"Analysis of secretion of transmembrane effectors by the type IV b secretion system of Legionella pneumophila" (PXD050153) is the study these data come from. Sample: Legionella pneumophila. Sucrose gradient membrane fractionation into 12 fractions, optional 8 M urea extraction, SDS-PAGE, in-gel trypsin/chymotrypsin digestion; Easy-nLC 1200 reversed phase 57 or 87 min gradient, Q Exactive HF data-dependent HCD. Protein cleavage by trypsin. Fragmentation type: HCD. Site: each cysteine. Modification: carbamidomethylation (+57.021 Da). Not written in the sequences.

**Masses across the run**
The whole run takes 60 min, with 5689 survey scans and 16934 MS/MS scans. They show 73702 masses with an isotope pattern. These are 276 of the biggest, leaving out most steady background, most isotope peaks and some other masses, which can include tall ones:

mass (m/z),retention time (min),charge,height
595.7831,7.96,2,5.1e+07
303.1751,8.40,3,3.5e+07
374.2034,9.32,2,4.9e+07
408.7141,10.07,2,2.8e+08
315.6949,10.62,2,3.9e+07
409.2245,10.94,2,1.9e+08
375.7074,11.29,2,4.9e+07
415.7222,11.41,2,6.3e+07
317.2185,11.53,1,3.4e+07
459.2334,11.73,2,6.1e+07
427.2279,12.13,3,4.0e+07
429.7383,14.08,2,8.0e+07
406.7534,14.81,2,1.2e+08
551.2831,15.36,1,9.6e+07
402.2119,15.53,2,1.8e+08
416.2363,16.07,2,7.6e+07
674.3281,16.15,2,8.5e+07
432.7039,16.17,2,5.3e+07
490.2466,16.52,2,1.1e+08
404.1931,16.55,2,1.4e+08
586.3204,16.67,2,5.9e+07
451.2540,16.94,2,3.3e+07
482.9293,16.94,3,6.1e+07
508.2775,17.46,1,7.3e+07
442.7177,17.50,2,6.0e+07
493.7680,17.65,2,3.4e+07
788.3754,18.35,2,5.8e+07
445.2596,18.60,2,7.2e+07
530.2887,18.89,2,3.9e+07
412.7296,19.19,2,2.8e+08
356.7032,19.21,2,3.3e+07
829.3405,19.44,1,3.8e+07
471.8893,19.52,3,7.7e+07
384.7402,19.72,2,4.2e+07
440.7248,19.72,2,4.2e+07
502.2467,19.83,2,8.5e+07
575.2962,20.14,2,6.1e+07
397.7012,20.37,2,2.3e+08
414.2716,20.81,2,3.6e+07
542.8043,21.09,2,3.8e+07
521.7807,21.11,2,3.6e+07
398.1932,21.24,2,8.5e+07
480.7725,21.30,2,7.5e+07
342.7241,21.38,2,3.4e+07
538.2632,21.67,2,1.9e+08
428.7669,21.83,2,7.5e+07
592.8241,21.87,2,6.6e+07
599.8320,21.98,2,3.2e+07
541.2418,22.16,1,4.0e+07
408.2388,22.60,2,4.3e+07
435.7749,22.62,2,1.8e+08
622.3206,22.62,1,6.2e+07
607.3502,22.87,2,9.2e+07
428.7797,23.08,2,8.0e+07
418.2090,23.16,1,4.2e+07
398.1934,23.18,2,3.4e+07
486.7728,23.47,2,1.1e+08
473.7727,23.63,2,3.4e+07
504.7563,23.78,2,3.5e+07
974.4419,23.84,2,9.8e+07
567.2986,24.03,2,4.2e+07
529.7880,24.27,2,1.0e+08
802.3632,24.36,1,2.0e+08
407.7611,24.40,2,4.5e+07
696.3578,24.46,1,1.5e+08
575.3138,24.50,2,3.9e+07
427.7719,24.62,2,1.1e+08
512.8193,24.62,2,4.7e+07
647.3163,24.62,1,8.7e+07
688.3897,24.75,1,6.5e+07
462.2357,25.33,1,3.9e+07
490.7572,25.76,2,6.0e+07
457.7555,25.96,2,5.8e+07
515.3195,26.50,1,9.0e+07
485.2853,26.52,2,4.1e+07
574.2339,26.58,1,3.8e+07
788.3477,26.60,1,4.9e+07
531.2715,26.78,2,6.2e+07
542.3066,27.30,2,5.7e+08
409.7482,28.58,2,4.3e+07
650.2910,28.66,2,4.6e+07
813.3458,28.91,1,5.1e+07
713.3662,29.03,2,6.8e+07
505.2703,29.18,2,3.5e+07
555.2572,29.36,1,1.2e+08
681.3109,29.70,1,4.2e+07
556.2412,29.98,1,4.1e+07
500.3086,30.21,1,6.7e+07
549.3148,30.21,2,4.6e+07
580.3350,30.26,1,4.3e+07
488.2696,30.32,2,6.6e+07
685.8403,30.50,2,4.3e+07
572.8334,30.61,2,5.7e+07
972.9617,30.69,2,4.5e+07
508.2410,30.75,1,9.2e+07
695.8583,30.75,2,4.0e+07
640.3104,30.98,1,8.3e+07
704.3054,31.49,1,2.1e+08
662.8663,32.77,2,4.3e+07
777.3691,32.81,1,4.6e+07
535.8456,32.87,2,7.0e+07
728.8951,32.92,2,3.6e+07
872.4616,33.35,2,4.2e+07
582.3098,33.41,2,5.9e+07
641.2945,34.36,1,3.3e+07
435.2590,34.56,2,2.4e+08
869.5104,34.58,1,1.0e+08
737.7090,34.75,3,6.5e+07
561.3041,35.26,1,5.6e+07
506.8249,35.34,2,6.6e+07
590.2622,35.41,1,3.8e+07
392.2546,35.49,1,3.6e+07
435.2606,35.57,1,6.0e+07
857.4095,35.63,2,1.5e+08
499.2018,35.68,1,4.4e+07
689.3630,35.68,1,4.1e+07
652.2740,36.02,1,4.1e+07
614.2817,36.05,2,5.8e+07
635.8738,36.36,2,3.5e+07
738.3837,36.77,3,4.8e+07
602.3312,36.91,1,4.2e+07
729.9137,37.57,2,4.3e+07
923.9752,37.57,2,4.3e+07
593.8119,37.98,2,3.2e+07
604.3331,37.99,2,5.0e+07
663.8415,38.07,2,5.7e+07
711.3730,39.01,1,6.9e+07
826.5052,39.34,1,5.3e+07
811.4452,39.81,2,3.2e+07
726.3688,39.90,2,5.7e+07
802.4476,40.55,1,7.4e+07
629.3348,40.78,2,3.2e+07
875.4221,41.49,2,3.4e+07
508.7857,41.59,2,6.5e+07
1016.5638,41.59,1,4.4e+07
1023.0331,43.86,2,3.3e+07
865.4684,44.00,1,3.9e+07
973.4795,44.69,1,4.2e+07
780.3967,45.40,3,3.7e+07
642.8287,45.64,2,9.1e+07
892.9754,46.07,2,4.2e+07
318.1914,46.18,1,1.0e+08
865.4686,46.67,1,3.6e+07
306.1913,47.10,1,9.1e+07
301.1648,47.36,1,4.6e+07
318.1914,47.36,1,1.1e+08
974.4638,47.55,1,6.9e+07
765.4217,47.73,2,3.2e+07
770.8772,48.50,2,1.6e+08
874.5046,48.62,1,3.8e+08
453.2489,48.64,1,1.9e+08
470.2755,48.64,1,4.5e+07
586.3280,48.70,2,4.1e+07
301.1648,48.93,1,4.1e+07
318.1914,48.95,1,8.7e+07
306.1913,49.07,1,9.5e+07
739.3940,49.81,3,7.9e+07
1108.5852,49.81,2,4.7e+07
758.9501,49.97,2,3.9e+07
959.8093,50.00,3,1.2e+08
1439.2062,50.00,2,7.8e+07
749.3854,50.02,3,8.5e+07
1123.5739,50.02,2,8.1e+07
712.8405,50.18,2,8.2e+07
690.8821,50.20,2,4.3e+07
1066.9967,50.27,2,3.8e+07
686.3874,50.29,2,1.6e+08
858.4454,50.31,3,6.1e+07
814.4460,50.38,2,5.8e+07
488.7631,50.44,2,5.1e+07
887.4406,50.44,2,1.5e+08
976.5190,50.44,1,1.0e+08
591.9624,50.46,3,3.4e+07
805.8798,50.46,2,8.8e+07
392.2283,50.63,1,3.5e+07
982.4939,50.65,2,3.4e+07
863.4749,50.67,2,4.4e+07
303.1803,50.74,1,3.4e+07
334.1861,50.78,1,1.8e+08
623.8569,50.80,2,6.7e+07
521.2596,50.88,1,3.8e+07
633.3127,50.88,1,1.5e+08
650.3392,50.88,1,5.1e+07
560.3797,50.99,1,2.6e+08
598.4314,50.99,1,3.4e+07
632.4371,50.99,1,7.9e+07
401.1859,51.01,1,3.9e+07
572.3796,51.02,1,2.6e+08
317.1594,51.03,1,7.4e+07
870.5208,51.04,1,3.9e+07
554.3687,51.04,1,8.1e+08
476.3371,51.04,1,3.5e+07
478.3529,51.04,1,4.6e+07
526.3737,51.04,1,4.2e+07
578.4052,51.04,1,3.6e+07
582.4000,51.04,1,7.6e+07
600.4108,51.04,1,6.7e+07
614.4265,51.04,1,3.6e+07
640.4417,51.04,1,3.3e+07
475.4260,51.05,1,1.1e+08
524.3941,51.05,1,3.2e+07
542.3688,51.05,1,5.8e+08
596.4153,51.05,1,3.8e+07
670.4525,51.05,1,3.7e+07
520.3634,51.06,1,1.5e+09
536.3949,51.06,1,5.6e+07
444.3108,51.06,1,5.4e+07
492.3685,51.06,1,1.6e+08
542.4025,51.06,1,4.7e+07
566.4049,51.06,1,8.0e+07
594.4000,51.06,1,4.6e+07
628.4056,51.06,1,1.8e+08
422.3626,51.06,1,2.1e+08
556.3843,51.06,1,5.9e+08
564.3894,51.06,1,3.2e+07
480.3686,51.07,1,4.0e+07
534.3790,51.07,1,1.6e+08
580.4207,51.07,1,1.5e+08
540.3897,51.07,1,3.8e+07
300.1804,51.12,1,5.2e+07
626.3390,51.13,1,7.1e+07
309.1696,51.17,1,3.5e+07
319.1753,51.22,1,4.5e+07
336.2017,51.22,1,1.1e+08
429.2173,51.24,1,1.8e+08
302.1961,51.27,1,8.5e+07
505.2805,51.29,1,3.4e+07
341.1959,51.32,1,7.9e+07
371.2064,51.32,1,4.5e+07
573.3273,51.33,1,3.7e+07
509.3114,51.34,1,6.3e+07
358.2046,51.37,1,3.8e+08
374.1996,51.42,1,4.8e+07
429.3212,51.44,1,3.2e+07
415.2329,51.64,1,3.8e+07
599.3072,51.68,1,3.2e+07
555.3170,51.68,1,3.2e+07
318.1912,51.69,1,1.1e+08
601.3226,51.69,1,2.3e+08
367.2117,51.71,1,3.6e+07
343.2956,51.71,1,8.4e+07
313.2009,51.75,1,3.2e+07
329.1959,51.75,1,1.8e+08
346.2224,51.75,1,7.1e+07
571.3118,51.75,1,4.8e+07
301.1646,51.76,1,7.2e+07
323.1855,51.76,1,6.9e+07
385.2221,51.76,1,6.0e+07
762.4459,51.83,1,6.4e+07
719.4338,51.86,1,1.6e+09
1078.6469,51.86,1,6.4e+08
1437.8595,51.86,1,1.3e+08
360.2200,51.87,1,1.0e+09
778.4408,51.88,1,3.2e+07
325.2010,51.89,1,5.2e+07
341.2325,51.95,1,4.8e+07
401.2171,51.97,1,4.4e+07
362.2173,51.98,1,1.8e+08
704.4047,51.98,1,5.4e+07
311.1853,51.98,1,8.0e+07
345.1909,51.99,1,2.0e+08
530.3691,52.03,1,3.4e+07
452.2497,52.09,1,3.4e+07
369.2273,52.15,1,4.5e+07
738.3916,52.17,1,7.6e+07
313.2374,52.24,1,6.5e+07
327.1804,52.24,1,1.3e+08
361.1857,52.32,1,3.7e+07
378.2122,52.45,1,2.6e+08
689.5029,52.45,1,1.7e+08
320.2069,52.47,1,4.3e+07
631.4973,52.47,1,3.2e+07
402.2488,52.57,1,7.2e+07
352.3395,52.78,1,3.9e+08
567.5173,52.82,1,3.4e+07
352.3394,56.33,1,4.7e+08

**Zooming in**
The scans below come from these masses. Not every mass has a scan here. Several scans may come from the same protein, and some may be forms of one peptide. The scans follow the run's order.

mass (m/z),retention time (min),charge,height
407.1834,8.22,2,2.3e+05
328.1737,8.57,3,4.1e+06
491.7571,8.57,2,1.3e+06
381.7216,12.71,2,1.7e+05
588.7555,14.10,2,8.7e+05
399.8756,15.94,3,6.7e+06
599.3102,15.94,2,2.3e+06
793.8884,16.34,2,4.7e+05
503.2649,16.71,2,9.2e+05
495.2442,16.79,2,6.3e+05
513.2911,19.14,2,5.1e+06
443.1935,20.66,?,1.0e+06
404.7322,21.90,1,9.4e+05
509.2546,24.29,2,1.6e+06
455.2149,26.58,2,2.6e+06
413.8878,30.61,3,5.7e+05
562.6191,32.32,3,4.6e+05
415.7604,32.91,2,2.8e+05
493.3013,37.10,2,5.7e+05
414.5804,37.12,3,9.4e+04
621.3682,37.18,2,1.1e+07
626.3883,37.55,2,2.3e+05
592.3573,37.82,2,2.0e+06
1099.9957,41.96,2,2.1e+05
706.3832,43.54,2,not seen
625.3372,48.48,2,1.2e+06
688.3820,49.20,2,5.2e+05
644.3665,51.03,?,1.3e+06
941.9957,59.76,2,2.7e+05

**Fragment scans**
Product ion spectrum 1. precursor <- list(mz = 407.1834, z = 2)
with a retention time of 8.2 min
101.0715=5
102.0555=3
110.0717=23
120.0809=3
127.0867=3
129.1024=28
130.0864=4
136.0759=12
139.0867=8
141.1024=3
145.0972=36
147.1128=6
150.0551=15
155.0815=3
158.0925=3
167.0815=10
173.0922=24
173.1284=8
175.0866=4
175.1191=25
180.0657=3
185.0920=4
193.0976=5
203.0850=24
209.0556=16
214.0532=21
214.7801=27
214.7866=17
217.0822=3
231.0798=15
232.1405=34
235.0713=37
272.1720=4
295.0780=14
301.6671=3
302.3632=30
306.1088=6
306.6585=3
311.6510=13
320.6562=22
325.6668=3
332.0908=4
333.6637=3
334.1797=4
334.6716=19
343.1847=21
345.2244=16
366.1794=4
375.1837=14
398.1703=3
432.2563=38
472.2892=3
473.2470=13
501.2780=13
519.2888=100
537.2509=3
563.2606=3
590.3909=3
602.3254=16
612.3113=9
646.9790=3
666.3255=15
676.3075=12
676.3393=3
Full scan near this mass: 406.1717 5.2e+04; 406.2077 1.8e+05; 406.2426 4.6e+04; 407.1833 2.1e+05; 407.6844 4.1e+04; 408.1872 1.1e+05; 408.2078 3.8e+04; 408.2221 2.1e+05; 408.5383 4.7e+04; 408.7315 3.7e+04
Assignments: 158.0925 y1-NH3, 175.1191 y1, 231.0798 b2-CH4SO, 232.1405 y2, 295.0780 b2, 301.6671 y6-CH4SO++, 333.6637 y6++, 345.2244 y3, 375.1837 prec-CH4SO++, 432.2563 y4, 501.2780 y5-H2O, 519.2888 y5, 602.3254 y6-CH4SO, 666.3255 y6
What it could be:
#1 M(ox)M(ox)SSLGR (confident)

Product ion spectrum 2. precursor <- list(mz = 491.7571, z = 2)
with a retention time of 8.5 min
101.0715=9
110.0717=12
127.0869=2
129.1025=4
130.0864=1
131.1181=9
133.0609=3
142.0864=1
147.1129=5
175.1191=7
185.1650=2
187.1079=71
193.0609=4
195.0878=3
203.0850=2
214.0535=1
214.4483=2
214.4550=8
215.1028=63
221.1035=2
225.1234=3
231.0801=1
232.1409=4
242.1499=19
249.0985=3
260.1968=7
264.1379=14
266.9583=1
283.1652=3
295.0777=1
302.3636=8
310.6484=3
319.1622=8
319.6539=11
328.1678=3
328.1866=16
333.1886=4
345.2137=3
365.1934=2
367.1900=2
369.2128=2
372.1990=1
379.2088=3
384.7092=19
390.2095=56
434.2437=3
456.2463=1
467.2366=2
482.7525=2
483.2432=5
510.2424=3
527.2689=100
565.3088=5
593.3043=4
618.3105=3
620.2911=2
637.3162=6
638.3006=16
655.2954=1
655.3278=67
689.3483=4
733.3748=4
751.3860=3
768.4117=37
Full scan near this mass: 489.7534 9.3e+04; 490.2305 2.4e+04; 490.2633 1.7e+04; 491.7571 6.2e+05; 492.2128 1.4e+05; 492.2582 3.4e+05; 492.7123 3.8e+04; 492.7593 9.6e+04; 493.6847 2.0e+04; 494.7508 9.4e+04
Assignments: 101.0715 imm Q, 110.0717 imm H, 175.1191 y1, 187.1079 a2, 195.0878 int HG, 215.1028 b2, 232.1409 y2, 242.1499 int IQ, 264.1379 y5++, 319.1622 y6-H2O++, 319.6539 y6-NH3++, 328.1678 y6++, 328.1866 b3, 333.1886 y3, 372.1990 y4-H2O, 379.2088 int IQH, 384.7092 y7++, 390.2095 y4, 434.2437 y8++, 456.2463 b4, 482.7525 prec-H2O++, 483.2432 prec-NH3++, 510.2424 y5-NH3, 527.2689 y5, 565.3088 a5, 593.3043 b5, 637.3162 y6-H2O, 638.3006 y6-NH3, 655.3278 y6, 768.4117 y7
What it could be:
#1 DVIQHGTGR (confident)

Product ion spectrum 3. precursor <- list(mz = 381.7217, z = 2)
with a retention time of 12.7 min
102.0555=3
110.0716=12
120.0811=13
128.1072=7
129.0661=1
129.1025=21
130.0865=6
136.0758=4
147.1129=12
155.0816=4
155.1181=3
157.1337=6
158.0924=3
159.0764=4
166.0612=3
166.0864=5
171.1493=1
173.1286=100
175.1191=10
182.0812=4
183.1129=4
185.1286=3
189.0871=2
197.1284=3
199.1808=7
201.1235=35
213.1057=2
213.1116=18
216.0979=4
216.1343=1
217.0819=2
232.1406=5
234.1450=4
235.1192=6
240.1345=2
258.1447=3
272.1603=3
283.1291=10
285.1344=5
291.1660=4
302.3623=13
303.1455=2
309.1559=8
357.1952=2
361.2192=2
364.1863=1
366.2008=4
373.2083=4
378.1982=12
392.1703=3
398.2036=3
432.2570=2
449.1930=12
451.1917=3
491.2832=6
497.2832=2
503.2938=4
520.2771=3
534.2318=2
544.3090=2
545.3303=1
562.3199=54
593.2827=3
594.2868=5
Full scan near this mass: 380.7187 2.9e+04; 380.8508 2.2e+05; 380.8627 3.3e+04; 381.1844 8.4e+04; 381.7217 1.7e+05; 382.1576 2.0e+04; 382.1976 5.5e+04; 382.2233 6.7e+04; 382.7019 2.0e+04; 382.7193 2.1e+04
Assignments: 129.1025 y1-H2O, 130.0865 y1-NH3, 147.1129 y1, 157.1337 int IA-CO, 173.1286 a2, 183.1129 b2-H2O, 185.1286 int IA, 201.1235 b2, 216.1343 y2-H2O, 234.1450 y2, 240.1345 int LSG-H2O, 258.1447 int LSG, 272.1603 b3, 291.1660 y3, 373.2083 prec-NH3++, 378.1982 y4, 491.2832 y5, 544.3090 y6-H2O, 562.3199 y6
What it could be:
#1 SIALSGSK (probable)

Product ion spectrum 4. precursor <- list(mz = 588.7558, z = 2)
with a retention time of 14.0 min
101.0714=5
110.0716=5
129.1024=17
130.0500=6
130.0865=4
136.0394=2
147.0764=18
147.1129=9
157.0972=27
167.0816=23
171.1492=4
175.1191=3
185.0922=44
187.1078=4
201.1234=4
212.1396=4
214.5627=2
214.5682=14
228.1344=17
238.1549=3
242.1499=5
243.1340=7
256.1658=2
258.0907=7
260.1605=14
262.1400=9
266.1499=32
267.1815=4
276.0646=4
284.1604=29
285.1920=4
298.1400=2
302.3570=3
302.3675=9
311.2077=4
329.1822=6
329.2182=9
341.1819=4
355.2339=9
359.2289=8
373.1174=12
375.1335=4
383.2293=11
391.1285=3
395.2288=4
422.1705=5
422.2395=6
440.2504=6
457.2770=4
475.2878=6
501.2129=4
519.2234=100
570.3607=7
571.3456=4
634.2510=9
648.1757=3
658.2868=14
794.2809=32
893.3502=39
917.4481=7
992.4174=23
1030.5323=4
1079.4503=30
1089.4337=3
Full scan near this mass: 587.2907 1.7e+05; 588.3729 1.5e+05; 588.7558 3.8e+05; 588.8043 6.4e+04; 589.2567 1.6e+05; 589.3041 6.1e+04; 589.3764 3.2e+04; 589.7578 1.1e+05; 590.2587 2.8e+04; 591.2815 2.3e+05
Assignments: 129.1024 y1-H2O, 130.0865 y1-NH3, 147.1129 y1, 157.0972 a2, 167.0816 b2-H2O, 185.0922 b2, 187.1078 int SV, 256.1658 a3, 258.0907 int PC, 262.1400 y2, 266.1499 b3-H2O, 276.0646 int CD, 284.1604 b3, 355.2339 a4, 373.1174 int CDP, 375.1335 int VCD, 383.2293 b4, 422.1705 y3, 501.2129 y4-H2O, 519.2234 y4, 634.2510 y5, 658.2868 b6, 794.2809 y6, 893.3502 y7, 992.4174 y8, 1079.4503 y9
What it could be:
#1 PSVVCDPCDK (confident)

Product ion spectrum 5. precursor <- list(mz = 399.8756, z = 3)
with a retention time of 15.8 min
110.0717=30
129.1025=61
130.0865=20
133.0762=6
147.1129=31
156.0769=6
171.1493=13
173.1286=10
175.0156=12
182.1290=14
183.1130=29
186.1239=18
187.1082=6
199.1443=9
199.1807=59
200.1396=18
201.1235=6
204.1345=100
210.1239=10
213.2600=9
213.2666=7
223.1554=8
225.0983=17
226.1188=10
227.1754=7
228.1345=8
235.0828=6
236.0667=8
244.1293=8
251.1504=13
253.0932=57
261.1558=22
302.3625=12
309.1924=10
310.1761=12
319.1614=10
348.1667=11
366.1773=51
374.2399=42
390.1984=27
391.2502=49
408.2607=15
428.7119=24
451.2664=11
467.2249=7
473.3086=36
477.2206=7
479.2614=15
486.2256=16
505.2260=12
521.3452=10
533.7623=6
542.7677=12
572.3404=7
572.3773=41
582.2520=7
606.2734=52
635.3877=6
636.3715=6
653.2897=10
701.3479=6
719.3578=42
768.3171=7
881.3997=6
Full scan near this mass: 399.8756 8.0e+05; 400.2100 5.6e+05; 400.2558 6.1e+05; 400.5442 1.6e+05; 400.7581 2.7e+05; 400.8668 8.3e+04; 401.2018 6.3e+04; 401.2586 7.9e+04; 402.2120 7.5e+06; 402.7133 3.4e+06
Assignments: 110.0717 imm H, 129.1025 y1-H2O, 130.0865 y1-NH3, 147.1129 y1, 186.1239 y2-H2O, 187.1082 y2-NH3, 199.1807 a2, 204.1345 y2, 227.1754 b2, 319.1614 y3, 366.1773 int IDH, 390.1984 y4, 428.7119 y8++, 451.2664 a4, 467.2249 int DHIT, 477.2206 y9-H2O++, 479.2614 b4, 486.2256 y9++, 505.2260 y5, 533.7623 y10-H2O++, 542.7677 y10++, 606.2734 y6, 701.3479 y7-H2O, 719.3578 y7
What it could be:
#1 LIDHITDADGK (confident)

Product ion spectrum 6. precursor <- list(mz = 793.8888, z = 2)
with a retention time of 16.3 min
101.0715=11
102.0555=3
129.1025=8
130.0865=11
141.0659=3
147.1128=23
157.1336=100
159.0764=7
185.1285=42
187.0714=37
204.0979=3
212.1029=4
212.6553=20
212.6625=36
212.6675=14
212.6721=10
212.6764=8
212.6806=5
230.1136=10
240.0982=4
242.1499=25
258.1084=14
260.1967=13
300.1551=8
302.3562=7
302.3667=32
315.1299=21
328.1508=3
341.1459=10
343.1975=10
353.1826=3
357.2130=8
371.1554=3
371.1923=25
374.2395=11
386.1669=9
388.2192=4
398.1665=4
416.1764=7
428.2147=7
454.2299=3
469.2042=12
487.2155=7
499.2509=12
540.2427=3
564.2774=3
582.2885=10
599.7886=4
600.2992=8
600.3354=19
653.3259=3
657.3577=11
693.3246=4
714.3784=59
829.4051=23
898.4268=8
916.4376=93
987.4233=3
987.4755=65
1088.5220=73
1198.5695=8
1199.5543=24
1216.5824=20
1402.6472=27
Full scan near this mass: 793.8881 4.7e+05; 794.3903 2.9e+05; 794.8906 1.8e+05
Assignments: 101.0715 imm Q, 102.0555 imm E, 129.1025 y1-H2O, 130.0865 y1-NH3, 141.0659 int AS-H2O, 147.1128 y1, 157.1336 a2, 159.0764 int AS, 185.1285 b2, 187.0714 int GE, 212.1029 int GGP, 230.1136 int QT, 240.0982 int EQ-H2O, 242.1499 b3, 258.1084 int EQ, 260.1967 y2, 300.1551 int IGE, 315.1299 int GEQ, 341.1459 int PEN, 343.1975 a4, 353.1826 b4-H2O, 357.2130 y3-NH3, 371.1923 b4, 374.2395 y3, 398.1665 int GPEN, 416.1764 int GEQT, 428.2147 int IGEQ, 454.2299 int PENI, 499.2509 b5, 582.2885 b6-H2O, 599.7886 y12-H2O++, 600.2992 b6, 600.3354 y5, 653.3259 b7-H2O, 657.3577 y6, 714.3784 y7, 829.4051 y8, 898.4268 y9-H2O, 916.4376 y9, 987.4755 y10, 1088.5220 y11, 1198.5695 y12-H2O, 1199.5543 y12-NH3, 1216.5824 y12, 1402.6472 y14
What it could be:
#1 AIGEQTASDGGPENIK (confident)

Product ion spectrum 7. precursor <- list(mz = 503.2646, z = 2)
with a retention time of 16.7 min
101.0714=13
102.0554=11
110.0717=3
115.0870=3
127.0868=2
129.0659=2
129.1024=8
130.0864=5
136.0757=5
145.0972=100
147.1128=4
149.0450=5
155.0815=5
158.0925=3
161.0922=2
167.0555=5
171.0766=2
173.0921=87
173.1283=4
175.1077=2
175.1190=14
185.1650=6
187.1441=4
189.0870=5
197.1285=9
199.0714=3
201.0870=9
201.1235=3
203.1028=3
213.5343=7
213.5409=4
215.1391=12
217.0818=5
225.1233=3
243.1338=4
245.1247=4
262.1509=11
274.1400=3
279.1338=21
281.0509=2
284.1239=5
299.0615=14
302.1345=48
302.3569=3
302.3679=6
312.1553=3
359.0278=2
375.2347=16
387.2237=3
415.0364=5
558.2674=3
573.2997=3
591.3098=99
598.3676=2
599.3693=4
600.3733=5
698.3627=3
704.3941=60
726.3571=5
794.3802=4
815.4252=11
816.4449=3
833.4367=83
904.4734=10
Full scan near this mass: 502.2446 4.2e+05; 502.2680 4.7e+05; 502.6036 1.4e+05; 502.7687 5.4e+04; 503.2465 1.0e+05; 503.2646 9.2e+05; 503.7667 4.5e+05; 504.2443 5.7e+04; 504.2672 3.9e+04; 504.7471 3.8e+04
Assignments: 102.0554 imm E, 145.0972 a2, 155.0815 b2-H2O, 158.0925 y1-NH3, 173.0921 b2, 173.1283 int IS-CO, 175.1190 y1, 189.0870 int SE-CO, 199.0714 int SE-H2O, 201.0870 int AE, 201.1235 int IS, 215.1391 int EI-CO, 217.0818 int SE, 225.1233 int EI-H2O, 243.1338 int EI, 245.1247 y2-NH3, 262.1509 y2, 274.1400 a3, 284.1239 b3-H2O, 302.1345 b3, 375.2347 y3, 573.2997 y5-H2O, 591.3098 y5, 704.3941 y6, 815.4252 y7-H2O, 833.4367 y7, 904.4734 y8
What it could be:
#1 TAEISEISR (confident)

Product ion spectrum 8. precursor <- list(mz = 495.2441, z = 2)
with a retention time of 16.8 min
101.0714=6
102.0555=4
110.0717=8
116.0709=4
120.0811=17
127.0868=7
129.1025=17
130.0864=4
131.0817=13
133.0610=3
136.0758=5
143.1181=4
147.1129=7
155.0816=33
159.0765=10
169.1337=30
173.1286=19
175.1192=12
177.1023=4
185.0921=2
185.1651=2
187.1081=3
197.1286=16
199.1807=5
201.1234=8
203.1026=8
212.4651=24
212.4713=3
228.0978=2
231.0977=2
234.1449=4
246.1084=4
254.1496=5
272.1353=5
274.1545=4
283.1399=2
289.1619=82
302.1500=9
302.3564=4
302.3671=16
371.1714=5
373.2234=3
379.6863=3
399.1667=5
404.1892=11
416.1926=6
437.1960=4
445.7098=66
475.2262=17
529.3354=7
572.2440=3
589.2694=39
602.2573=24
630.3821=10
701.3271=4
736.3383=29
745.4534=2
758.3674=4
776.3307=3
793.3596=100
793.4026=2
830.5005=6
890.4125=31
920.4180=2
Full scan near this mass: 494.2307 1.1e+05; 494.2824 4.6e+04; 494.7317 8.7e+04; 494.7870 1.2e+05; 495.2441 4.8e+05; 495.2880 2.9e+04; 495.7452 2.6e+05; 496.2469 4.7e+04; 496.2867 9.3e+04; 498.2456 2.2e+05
Assignments: 120.0811 imm F, 127.0868 int PG-CO, 155.0816 int PG, 169.1337 a2, 175.1192 y1, 197.1286 b2, 254.1496 b3, 272.1353 y2-NH3, 289.1619 y2, 302.1500 int PGF, 404.1892 y3, 416.1926 int PGFN, 437.1960 y8-NH3++, 445.7098 y8++, 475.2262 y4, 572.2440 y5-NH3, 589.2694 y5, 602.2573 int PGFNAD, 701.3271 b7, 736.3383 y6, 776.3307 y7-NH3, 793.3596 y7, 890.4125 y8
What it could be:
#1 VPGFNADNR (confident)

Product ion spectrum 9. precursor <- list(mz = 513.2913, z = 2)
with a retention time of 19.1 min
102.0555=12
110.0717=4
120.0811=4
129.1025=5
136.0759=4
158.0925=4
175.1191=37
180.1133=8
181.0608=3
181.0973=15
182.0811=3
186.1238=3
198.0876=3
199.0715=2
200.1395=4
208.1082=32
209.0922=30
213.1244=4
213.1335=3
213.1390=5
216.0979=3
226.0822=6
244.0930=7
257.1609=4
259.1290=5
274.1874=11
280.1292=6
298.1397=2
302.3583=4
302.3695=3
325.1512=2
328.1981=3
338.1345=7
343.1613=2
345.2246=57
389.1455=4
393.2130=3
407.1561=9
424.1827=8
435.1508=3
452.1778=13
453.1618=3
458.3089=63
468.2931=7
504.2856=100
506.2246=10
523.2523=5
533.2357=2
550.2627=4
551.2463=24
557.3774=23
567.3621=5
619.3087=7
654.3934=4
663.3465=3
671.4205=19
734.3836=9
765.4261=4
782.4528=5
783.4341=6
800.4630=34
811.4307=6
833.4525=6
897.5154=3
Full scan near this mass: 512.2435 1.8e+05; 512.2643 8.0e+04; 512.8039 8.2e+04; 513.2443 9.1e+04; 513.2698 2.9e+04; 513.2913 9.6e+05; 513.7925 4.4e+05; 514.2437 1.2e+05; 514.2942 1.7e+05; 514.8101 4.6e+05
Assignments: 102.0555 imm E, 158.0925 y1-NH3, 175.1191 y1, 208.1082 b2-H2O, 209.0922 b2-NH3, 216.0979 int EN-CO, 226.0822 int EN-H2O, 244.0930 int EN, 257.1609 y2-NH3, 274.1874 y2, 325.1512 int ENV-H2O, 328.1981 y3-NH3, 338.1345 b3-NH3, 343.1613 int ENV, 345.2246 y3, 452.1778 b4-NH3, 458.3089 y4, 504.2856 prec-H2O++, 550.2627 b5-H2O, 551.2463 b5-NH3, 557.3774 y5, 654.3934 y6-NH3, 663.3465 b6-H2O, 671.4205 y6, 734.3836 b7-H2O, 782.4528 y7-H2O, 783.4341 y7-NH3, 800.4630 y7, 833.4525 b8-H2O, 897.5154 y8
What it could be:
#1 QPENVIAVR (confident)

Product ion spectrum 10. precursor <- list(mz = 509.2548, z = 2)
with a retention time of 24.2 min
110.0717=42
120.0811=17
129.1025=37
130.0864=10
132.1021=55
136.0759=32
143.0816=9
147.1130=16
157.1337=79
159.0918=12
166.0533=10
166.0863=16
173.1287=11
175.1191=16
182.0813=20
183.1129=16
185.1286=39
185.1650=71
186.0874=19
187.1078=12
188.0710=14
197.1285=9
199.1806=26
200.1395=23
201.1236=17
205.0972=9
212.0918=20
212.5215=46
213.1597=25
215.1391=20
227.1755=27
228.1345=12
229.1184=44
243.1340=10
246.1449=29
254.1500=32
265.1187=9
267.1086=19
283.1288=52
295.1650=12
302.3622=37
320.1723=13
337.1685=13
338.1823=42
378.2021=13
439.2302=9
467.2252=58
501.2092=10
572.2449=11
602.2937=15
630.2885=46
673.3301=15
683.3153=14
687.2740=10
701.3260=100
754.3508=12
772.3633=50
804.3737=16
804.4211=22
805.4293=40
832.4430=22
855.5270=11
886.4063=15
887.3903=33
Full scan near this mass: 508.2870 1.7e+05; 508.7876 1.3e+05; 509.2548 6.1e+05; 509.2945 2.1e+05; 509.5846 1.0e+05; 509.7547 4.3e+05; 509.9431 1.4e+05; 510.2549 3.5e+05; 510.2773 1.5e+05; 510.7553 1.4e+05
Assignments: 110.0717 imm H, 132.1021 y1, 136.0759 imm Y, 173.1287 a2, 183.1129 b2-H2O, 201.1236 b2, 228.1345 y2-H2O, 229.1184 y2-NH3, 246.1449 y2, 320.1723 b3-H2O, 338.1823 b3, 439.2302 a4, 467.2252 b4, 501.2092 int HEYA, 602.2937 a5, 630.2885 b5, 673.3301 a6, 683.3153 b6-H2O, 701.3260 b6, 754.3508 b7-H2O, 772.3633 b7, 886.4063 b8
What it could be:
#1 SLHEYAANL (confident)

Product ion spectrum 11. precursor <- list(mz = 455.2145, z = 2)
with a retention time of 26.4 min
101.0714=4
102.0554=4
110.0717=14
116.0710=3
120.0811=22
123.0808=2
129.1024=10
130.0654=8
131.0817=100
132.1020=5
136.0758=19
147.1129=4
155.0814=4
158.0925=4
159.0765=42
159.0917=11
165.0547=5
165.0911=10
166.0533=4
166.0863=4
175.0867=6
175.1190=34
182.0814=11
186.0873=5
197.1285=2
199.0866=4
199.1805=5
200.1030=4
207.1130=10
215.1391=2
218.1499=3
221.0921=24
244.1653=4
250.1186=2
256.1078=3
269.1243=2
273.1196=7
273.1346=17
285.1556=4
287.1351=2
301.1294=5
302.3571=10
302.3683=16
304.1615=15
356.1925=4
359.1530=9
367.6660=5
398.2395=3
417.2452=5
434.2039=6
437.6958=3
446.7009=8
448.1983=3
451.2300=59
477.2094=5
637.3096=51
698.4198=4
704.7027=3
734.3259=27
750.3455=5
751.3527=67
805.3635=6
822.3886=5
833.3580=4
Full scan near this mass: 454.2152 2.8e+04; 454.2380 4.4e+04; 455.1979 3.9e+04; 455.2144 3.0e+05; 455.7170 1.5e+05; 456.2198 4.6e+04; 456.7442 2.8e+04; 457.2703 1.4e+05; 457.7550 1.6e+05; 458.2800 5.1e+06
Assignments: 102.0554 imm E, 120.0811 imm F, 131.0817 a2, 158.0925 y1-NH3, 159.0765 b2, 159.0917 imm W, 175.1190 y1, 186.0873 int AN, 273.1196 b3, 273.1346 int NW-CO, 287.1351 y2-NH3, 301.1294 int NW, 304.1615 y2, 367.6660 y5-NH3++, 434.2039 y3-NH3, 446.7009 prec-NH3++, 448.1983 int NWF, 451.2300 y3, 637.3096 y4, 734.3259 y5-NH3, 751.3527 y5, 805.3635 y6-NH3, 822.3886 y6
What it could be:
#1 SANWFER (confident)

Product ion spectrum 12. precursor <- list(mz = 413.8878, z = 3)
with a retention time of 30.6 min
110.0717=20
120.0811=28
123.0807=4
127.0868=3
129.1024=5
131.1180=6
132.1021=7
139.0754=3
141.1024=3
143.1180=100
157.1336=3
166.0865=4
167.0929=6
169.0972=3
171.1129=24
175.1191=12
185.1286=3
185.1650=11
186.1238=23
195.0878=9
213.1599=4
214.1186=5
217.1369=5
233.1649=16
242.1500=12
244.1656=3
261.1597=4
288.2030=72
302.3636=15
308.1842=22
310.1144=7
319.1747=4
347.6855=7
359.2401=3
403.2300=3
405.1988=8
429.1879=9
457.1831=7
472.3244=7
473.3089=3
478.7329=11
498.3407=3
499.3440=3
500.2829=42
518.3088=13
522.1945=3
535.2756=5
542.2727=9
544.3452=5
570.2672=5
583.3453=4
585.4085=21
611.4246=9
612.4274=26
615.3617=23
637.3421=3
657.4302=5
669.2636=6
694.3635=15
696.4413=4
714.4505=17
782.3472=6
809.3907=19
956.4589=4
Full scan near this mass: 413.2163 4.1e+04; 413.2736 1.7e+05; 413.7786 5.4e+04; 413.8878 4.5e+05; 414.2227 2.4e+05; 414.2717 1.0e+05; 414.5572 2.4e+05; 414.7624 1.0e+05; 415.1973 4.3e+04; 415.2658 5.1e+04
Assignments: 110.0717 imm H, 120.0811 imm F, 143.1180 a2, 167.0929 int GH-CO, 171.1129 b2, 175.1191 y1, 195.0878 int GH, 233.1649 int LF-CO, 261.1597 int LF, 288.2030 y2, 310.1144 int DGH, 319.1747 y5++, 347.6855 y6++, 403.2300 y3, 405.1988 y7++, 457.1831 int FDGH, 478.7329 y8++, 500.2829 y4, 535.2756 y9++, 637.3421 y5, 694.3635 y6, 809.3907 y7, 956.4589 y8
What it could be:
#1 GILFDGHPDLR (confident)

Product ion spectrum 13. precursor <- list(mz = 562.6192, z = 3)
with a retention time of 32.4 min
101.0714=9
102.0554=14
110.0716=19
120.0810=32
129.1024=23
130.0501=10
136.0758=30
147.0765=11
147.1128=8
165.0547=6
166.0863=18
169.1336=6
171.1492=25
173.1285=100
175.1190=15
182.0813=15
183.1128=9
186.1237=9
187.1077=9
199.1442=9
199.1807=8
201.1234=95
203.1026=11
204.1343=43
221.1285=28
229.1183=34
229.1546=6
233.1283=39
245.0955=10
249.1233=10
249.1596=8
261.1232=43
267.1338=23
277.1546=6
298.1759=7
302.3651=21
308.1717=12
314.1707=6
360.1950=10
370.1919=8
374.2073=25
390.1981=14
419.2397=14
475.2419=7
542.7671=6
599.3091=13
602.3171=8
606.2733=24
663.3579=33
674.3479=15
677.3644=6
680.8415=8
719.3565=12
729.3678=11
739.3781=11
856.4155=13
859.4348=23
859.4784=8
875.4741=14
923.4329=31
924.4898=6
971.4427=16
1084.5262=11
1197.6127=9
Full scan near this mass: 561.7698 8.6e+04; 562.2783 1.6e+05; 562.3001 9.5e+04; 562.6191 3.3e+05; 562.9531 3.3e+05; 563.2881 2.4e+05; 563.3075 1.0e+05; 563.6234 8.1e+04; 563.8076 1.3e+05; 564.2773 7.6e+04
Compared with scan 5, the neutral mass is about 488.23 Da heavier. Recurring here: scan 5's y1, y2, y4, y6, y7 and y10++.
Assignments: 102.0554 imm E, 110.0716 imm H, 129.1024 y1-H2O, 136.0758 imm Y, 147.1128 y1, 186.1237 y2-H2O, 187.1077 y2-NH3, 201.1234 a2, 204.1343 y2, 229.1183 b2, 298.1759 a3, 374.2073 int PYL, 390.1981 y4, 475.2419 b8-H2O++, 542.7671 y10++, 599.3091 y11++, 602.3171 b5, 606.2733 y6, 680.8415 y12++, 719.3565 y7, 729.3678 y13++, 739.3781 int PYLIDH, 856.4155 y8, 971.4427 y9, 1084.5262 y10, 1197.6127 y11
What it could be:
#1 VEPYLIDHITDADGK (confident)

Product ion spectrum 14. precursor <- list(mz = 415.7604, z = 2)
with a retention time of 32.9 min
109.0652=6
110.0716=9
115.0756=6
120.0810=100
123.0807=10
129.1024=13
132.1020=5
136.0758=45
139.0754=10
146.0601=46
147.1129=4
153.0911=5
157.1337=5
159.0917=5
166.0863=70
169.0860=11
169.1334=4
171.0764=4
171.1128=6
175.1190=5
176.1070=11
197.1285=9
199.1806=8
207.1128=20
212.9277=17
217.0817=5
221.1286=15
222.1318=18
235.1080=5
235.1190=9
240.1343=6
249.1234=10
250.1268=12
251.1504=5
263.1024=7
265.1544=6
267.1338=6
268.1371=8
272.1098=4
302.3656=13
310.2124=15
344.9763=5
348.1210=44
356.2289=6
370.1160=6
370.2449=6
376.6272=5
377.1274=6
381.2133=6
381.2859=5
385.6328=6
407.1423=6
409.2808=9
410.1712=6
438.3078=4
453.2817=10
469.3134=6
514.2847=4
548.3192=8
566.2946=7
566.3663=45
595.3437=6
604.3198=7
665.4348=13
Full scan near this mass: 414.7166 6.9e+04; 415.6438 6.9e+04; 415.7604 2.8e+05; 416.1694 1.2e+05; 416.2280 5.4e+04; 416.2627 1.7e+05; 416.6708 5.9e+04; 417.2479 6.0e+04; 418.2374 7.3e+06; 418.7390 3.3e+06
Assignments: 120.0810 imm F, 166.0863 y1, 240.1343 b3-NH3, 265.1544 y2, 310.2124 int PVL, 409.2808 int PVLV, 438.3078 int KPVL, 453.2817 b5, 566.3663 b6, 665.4348 b7
What it could be:
#1 AGKPVLVF (unlikely)

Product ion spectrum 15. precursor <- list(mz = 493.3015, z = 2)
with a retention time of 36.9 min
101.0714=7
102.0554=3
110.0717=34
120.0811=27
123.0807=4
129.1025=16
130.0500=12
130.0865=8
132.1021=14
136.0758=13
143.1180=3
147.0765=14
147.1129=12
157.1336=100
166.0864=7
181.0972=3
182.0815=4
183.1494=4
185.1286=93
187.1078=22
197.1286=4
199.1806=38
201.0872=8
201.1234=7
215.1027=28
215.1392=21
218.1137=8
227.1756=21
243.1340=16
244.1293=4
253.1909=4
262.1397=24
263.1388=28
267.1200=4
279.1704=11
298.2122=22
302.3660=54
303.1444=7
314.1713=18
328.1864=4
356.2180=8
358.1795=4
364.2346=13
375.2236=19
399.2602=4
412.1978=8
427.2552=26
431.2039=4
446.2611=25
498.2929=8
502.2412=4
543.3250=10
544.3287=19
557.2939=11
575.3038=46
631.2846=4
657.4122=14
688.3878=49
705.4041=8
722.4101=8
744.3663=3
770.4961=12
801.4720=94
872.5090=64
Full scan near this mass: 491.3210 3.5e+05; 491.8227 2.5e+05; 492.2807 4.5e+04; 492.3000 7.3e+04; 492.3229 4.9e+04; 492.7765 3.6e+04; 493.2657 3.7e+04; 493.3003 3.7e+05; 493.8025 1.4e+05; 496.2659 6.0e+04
Assignments: 102.0554 imm E, 129.1025 y1-H2O, 130.0865 y1-NH3, 147.1129 y1, 157.1336 a2, 185.1286 b2, 199.1806 int LL-CO, 201.0872 int EA, 215.1392 int LE-CO, 227.1756 int LL, 243.1340 int LE, 244.1293 y2-H2O, 262.1397 y2, 298.2122 b3, 314.1713 int LEA, 356.2180 int LLE, 375.2236 y3, 427.2552 int ALLE, 446.2611 y4, 557.2939 y5-H2O, 575.3038 y5, 688.3878 y6, 801.4720 y7, 872.5090 y8
What it could be:
#1 IALLEAIDK (confident)

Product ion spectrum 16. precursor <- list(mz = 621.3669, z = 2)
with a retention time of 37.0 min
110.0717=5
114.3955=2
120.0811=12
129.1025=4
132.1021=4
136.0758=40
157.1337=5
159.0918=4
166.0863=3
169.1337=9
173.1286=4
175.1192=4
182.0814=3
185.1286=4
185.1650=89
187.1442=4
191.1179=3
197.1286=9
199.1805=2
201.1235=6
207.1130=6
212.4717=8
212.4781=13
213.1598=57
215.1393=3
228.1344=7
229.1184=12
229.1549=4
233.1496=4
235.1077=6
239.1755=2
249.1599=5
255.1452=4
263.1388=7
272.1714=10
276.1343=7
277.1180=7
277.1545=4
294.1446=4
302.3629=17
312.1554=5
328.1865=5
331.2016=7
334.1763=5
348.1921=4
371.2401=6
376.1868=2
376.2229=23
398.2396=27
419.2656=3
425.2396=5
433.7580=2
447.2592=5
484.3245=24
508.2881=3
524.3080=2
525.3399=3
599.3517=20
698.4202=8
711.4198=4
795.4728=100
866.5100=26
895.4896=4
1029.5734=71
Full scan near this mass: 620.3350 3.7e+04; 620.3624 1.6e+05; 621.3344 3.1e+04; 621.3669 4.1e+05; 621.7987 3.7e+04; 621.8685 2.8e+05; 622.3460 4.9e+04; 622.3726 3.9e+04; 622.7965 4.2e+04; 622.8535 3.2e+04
Assignments: 136.0758 imm Y, 169.1337 int PV-CO, 175.1192 y1, 185.1650 a2, 197.1286 int PV, 201.1235 int DI-CO, 207.1130 int YA-CO, 213.1598 b2, 229.1184 int DI, 235.1077 int YA, 249.1599 int IY-CO, 255.1452 y2-NH3, 272.1714 y2, 277.1545 int IY, 312.1554 int PVD, 328.1865 int VDI, 348.1921 int IYA, 371.2401 y3, 376.2229 b3, 398.2396 y7++, 419.2656 a4, 425.2396 int PVDI, 433.7580 y8++, 447.2592 b4, 484.3245 y4, 524.3080 int PVDIV, 599.3517 y5, 698.4202 y6, 795.4728 y7, 866.5100 y8, 1029.5734 y9
What it could be:
#1 VIYAPVDIVPR (confident)

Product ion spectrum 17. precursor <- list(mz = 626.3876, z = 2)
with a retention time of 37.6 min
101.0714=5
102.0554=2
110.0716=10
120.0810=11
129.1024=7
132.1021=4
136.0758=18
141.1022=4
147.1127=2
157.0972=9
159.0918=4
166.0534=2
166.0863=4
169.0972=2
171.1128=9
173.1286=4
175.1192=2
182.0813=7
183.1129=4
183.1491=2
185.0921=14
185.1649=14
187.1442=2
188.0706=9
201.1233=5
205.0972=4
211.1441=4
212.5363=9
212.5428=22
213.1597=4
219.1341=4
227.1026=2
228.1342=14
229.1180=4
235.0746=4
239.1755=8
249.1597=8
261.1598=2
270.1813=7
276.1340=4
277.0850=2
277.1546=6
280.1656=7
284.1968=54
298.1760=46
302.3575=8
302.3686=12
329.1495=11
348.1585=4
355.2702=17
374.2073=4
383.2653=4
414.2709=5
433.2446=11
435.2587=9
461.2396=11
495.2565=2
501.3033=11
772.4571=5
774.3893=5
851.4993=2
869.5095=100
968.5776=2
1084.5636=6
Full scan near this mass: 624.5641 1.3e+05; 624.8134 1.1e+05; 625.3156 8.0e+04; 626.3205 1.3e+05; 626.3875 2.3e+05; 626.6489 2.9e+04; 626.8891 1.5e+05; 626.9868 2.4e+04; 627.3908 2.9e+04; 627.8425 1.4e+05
Assignments: 129.1024 y1-H2O, 147.1127 y1, 171.1128 b2, 270.1813 int GLV, 284.1968 b3, 355.2702 a4, 383.2653 b4, 414.2709 y4, 435.2587 y9++, 501.3033 y5, 772.4571 y8, 851.4993 y9-H2O, 869.5095 y9, 968.5776 y10
What it could be:
#1 LGLVPGTISGPLK (probable)

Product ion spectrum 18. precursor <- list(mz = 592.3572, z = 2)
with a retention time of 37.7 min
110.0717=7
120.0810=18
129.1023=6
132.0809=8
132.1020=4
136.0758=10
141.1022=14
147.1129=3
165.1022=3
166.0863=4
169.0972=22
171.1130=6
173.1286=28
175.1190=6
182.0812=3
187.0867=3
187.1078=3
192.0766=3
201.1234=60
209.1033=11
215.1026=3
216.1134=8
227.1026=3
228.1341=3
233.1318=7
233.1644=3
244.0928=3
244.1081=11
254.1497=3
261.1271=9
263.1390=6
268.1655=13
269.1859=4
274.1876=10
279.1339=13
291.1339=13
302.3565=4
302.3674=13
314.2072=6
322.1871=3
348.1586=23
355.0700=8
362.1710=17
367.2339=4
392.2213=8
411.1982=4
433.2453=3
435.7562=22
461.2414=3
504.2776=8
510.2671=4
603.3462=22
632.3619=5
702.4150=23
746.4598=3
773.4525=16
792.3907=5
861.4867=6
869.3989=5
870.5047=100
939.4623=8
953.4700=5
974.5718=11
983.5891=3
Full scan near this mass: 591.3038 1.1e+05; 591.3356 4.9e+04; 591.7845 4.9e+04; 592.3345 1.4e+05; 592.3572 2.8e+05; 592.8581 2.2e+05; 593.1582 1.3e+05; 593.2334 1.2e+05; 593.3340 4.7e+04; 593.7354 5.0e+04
Assignments: 173.1286 a2, 175.1190 y1, 201.1234 b2, 274.1876 y2, 314.2072 b3, 435.7562 y8++, 773.4525 y7, 870.5047 y8, 983.5891 y9
What it could be:
#1 SLLPTLGDLVR (likely)

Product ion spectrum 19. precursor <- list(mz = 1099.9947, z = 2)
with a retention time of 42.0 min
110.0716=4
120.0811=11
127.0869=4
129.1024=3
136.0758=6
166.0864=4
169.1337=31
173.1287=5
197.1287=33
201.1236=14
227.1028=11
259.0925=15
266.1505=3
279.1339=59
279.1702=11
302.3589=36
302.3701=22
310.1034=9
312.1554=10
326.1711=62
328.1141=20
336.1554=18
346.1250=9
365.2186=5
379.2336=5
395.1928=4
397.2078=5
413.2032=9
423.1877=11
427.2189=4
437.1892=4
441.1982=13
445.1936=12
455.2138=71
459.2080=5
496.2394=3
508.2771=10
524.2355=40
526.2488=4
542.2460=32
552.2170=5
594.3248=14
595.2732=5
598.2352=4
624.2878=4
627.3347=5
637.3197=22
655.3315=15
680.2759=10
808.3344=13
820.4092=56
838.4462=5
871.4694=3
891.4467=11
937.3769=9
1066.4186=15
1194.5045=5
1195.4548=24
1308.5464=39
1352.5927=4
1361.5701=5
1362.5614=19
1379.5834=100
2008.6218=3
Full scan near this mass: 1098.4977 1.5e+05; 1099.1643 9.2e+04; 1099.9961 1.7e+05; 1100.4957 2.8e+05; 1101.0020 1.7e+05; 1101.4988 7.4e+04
Assignments: 110.0716 imm H, 120.0811 imm F, 166.0864 y1, 279.1702 y2, 326.1711 int PVE, 328.1141 int EES-H2O, 346.1250 int EES, 397.2078 int APVE, 437.1892 b4, 445.1936 int VEES, 455.2138 int PVEE, 459.2080 int EESL, 542.2460 int PVEES, 552.2170 b5, 598.2352 b10++, 624.2878 y5, 655.3315 int PVEESL, 680.2759 b6, 808.3344 b7, 820.4092 y7, 891.4467 y8, 937.3769 b8, 1066.4186 b9, 1195.4548 b10, 1308.5464 b11, 1361.5701 b12-H2O, 1362.5614 b12-NH3, 1379.5834 b12
What it could be:
#1 NAHNDQQEEELAPVEESLF (confident)

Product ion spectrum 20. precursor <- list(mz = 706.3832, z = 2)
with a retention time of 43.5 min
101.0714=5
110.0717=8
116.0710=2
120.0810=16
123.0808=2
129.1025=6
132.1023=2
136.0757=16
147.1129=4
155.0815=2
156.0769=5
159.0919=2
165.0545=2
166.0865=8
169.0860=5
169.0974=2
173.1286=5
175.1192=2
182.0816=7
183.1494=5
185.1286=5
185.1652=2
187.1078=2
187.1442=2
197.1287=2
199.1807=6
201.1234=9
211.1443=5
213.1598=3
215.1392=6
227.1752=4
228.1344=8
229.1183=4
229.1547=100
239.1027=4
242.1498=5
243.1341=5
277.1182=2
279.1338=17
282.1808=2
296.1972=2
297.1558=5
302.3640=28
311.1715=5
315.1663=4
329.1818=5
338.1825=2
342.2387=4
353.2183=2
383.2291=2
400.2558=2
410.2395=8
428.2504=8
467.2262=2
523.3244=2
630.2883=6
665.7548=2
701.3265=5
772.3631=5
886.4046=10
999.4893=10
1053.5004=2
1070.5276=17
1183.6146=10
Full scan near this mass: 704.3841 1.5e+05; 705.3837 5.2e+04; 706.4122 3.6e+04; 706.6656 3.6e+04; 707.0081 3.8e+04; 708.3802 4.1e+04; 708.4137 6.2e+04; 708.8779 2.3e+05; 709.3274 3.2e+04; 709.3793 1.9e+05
Relative to scan 10, the neutral mass is about 394.26 Da heavier. Shared peaks include scan 10's b2, b3, b4, b5, b6, b7, b8 and y1.
Assignments: 110.0717 imm H, 132.1023 y1, 136.0757 imm Y, 173.1286 a2, 185.1286 int LA, 201.1234 b2, 211.1443 y2-H2O, 228.1344 int NL, 229.1547 y2, 282.1808 int ALP, 338.1825 b3, 342.2387 y3, 467.2262 b4, 630.2883 b5, 701.3265 b6, 772.3631 b7, 886.4046 b8, 999.4893 b9, 1053.5004 b10-NH3, 1070.5276 b10, 1183.6146 b11
What it could be:
#1 SLHEYAANLALPL (confident)

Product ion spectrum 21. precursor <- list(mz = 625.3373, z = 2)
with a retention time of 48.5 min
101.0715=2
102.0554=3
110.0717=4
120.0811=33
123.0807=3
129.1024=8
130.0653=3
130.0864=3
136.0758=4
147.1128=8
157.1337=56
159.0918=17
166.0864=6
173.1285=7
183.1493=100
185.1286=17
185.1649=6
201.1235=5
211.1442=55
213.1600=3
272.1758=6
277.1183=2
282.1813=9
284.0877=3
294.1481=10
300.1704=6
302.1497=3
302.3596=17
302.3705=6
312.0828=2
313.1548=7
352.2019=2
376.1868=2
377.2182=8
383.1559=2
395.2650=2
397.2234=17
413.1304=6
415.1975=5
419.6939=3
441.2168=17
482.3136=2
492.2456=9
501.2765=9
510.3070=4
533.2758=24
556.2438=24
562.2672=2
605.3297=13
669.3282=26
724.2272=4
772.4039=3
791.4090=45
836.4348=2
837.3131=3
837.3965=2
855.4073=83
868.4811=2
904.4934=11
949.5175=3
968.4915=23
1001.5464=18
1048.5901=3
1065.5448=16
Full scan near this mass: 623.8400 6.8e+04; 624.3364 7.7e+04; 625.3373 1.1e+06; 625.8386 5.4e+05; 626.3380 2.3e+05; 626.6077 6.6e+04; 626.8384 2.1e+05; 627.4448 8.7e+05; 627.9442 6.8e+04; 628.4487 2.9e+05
Assignments: 120.0811 imm F, 129.1024 y1-H2O, 130.0864 y1-NH3, 147.1128 y1, 157.1337 a2, 159.0918 imm W, 183.1493 int LP-CO, 185.1286 b2, 211.1442 int LP, 272.1758 int LW-CO, 277.1183 y2-NH3, 282.1813 b3, 294.1481 y2, 300.1704 int LW, 376.1868 int IDF, 377.2182 y3-CH4SO, 395.2650 b4, 397.2234 int PLW, 415.1975 int WID, 419.6939 y6-NH3++, 441.2168 y3, 492.2456 y4-CH4SO, 501.2765 y8-CH4SO++, 510.3070 int LPLW, 533.2758 y8++, 556.2438 y4, 562.2672 int WIDF, 605.3297 y5-CH4SO, 669.3282 y5, 772.4039 int PLWIDF, 791.4090 y6-CH4SO, 837.3965 y6-H2O, 855.4073 y6, 904.4934 y7-CH4SO, 968.4915 y7, 1001.5464 y8-CH4SO, 1065.5448 y8
What it could be:
#1 ALPLWIDFM(ox)K (confident)

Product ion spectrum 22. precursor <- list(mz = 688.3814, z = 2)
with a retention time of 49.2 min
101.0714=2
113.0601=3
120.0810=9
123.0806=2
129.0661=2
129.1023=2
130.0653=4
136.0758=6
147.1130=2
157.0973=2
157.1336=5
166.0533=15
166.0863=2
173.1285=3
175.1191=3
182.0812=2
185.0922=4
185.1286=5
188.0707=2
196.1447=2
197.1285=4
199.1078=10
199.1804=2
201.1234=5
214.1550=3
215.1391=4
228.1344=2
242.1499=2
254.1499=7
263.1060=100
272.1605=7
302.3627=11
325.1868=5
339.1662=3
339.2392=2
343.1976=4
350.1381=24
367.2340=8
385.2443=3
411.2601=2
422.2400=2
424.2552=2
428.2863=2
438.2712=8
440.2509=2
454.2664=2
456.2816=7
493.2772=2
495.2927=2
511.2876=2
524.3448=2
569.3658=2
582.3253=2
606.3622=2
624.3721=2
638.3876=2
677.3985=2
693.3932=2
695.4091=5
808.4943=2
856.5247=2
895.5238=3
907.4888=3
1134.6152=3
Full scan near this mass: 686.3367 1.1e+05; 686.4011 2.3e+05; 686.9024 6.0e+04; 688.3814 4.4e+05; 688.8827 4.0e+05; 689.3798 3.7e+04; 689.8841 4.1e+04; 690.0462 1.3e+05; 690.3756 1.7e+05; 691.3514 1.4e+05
Assignments: 157.0973 int SP-CO, 157.1336 a2, 166.0533 y1, 173.1285 int LS-CO, 185.0922 int SP, 185.1286 b2, 199.1078 y2-CH4SO, 201.1234 int LS, 242.1499 int ALG, 254.1499 b3-H2O, 263.1060 y2, 272.1605 b3, 350.1381 y3, 367.2340 b4-H2O, 385.2443 b4, 428.2863 a5, 438.2712 b5-H2O, 456.2816 b5, 569.3658 b6, 695.4091 b8-H2O, 808.4943 b9-H2O, 895.5238 b10-H2O
What it could be:
#1 ALSLALGSLSISPM(ox) (confident)

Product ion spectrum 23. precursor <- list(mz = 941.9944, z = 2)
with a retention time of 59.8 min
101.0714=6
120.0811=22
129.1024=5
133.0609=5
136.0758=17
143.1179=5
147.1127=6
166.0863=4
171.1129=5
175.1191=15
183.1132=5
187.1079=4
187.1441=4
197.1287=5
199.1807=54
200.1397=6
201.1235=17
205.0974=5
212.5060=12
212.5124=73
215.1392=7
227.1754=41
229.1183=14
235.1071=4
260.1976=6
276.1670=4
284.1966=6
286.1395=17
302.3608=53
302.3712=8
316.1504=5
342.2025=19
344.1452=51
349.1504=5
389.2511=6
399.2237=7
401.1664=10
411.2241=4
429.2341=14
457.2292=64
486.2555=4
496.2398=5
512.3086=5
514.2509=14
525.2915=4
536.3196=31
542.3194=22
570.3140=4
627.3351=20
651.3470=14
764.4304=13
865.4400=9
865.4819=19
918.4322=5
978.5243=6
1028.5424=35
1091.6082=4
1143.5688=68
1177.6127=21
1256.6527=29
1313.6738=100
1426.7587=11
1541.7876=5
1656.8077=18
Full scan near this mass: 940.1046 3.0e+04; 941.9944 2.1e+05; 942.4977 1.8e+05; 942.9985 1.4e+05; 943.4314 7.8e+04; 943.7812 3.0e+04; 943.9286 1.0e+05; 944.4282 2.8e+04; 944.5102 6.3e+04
Assignments: 120.0811 imm F, 136.0758 imm Y, 143.1179 int IG-CO, 171.1129 int IG, 175.1191 y1, 187.1441 int TI-CO, 197.1287 int TI-H2O, 199.1807 a2, 201.1235 int LD-CO, 215.1392 int TI, 227.1754 b2, 229.1183 int LD, 276.1670 y2, 284.1966 int IGI, 286.1395 int DIG, 342.2025 b3, 344.1452 int LDD, 389.2511 y3, 399.2237 int DIGI, 401.1664 int DDIG, 429.2341 a4, 457.2292 b4, 536.3196 y4, 542.3194 a5, 570.3140 b5, 627.3351 b6, 651.3470 y5, 764.4304 y6, 865.4819 y7, 1028.5424 y8, 1143.5688 y9, 1256.6527 y10, 1313.6738 y11, 1426.7587 y12, 1541.7876 y13, 1656.8077 y14
What it could be:
#1 ILDDIGIDYTIDFLTR (confident)

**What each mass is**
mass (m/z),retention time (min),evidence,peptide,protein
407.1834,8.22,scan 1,M(ox)M(ox)SSLGR,dnaB
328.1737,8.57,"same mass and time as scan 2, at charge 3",DVIQHGTGR,Penicillin-binding protein 1A (A0AAN5T091)
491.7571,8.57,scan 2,DVIQHGTGR,Penicillin-binding protein 1A (A0AAN5T091)
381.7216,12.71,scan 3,SIALSGSK,tldD
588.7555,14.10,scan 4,PSVVCDPCDK,Penicillin-binding protein 1A (A0AAN5T091)
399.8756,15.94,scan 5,LIDHITDADGK,Penicillin-binding protein 1A (A0AAN5T091)
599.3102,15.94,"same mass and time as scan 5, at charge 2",LIDHITDADGK,Penicillin-binding protein 1A (A0AAN5T091)
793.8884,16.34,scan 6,AIGEQTASDGGPENIK,dnaB
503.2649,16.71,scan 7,TAEISEISR,dnaB
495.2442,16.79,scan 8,VPGFNADNR,dnaB
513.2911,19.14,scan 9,QPENVIAVR,Penicillin-binding protein 1A (A0AAN5T091)
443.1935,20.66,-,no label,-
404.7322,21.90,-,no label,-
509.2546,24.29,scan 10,SLHEYAANL,Penicillin-binding protein 1A (A0AAN5T091)
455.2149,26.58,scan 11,SANWFER,nuoC
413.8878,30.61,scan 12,GILFDGHPDLR,nuoC
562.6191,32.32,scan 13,VEPYLIDHITDADGK,Penicillin-binding protein 1A (A0AAN5T091)
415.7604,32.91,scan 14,AGKPVLVF (only a guess),"dnaB, if the peptide is right"
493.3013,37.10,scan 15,IALLEAIDK,tldD
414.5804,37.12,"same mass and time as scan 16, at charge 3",VIYAPVDIVPR,nuoC
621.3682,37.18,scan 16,VIYAPVDIVPR,nuoC
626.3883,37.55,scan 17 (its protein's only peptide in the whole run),LGLVPGTISGPLK,sdhA (rests on one peptide)
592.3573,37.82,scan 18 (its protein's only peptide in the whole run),SLLPTLGDLVR (uncertain),"HIT domain-containing protein (A0AAP3HFE5), if the peptide is right (rests on one peptide)"
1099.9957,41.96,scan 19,NAHNDQQEEELAPVEESLF,Penicillin-binding protein 1A (A0AAN5T091)
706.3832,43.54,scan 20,SLHEYAANLALPL,Penicillin-binding protein 1A (A0AAN5T091)
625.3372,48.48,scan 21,ALPLWIDFM(ox)K,Penicillin-binding protein 1A (A0AAN5T091)
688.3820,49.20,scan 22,ALSLALGSLSISPM(ox),Penicillin-binding protein 1A (A0AAN5T091)
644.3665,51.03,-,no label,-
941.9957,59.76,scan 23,ILDDIGIDYTIDFLTR,Penicillin-binding protein 1A (A0AAN5T091)

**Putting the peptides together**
- Scans 1, 6, 7 and 8: 4 peptides of Replicative DNA helicase (dnaB, A0AAN5M3N8). These scans cover residues 157-172, 260-266 and 337-354 of its 460 residues. Scan 14 may belong here too.
- Scans 2, 4, 5, 9, 10, 13, 19, 20, 21, 22 and 23: 11 peptides of Penicillin-binding protein 1A (JBJ86_05290, A0AAN5T091). These scans cover residues 535-550, 561-574, 590-604, 611-620, 647-655, 700-718, 731-739 and 776-794 of its 794 residues.
- Scans 3 and 15: 2 peptides of Metalloprotease TldD (tldD, A0AAN5PG15). These scans cover residues 100-107 and 137-145 of its 480 residues.
- Scans 11, 12 and 16: 3 peptides of NADH-quinone oxidoreductase subunit C (nuoC, Q5ZRU0). These scans cover residues 138-144, 151-161 and 195-205 of its 227 residues.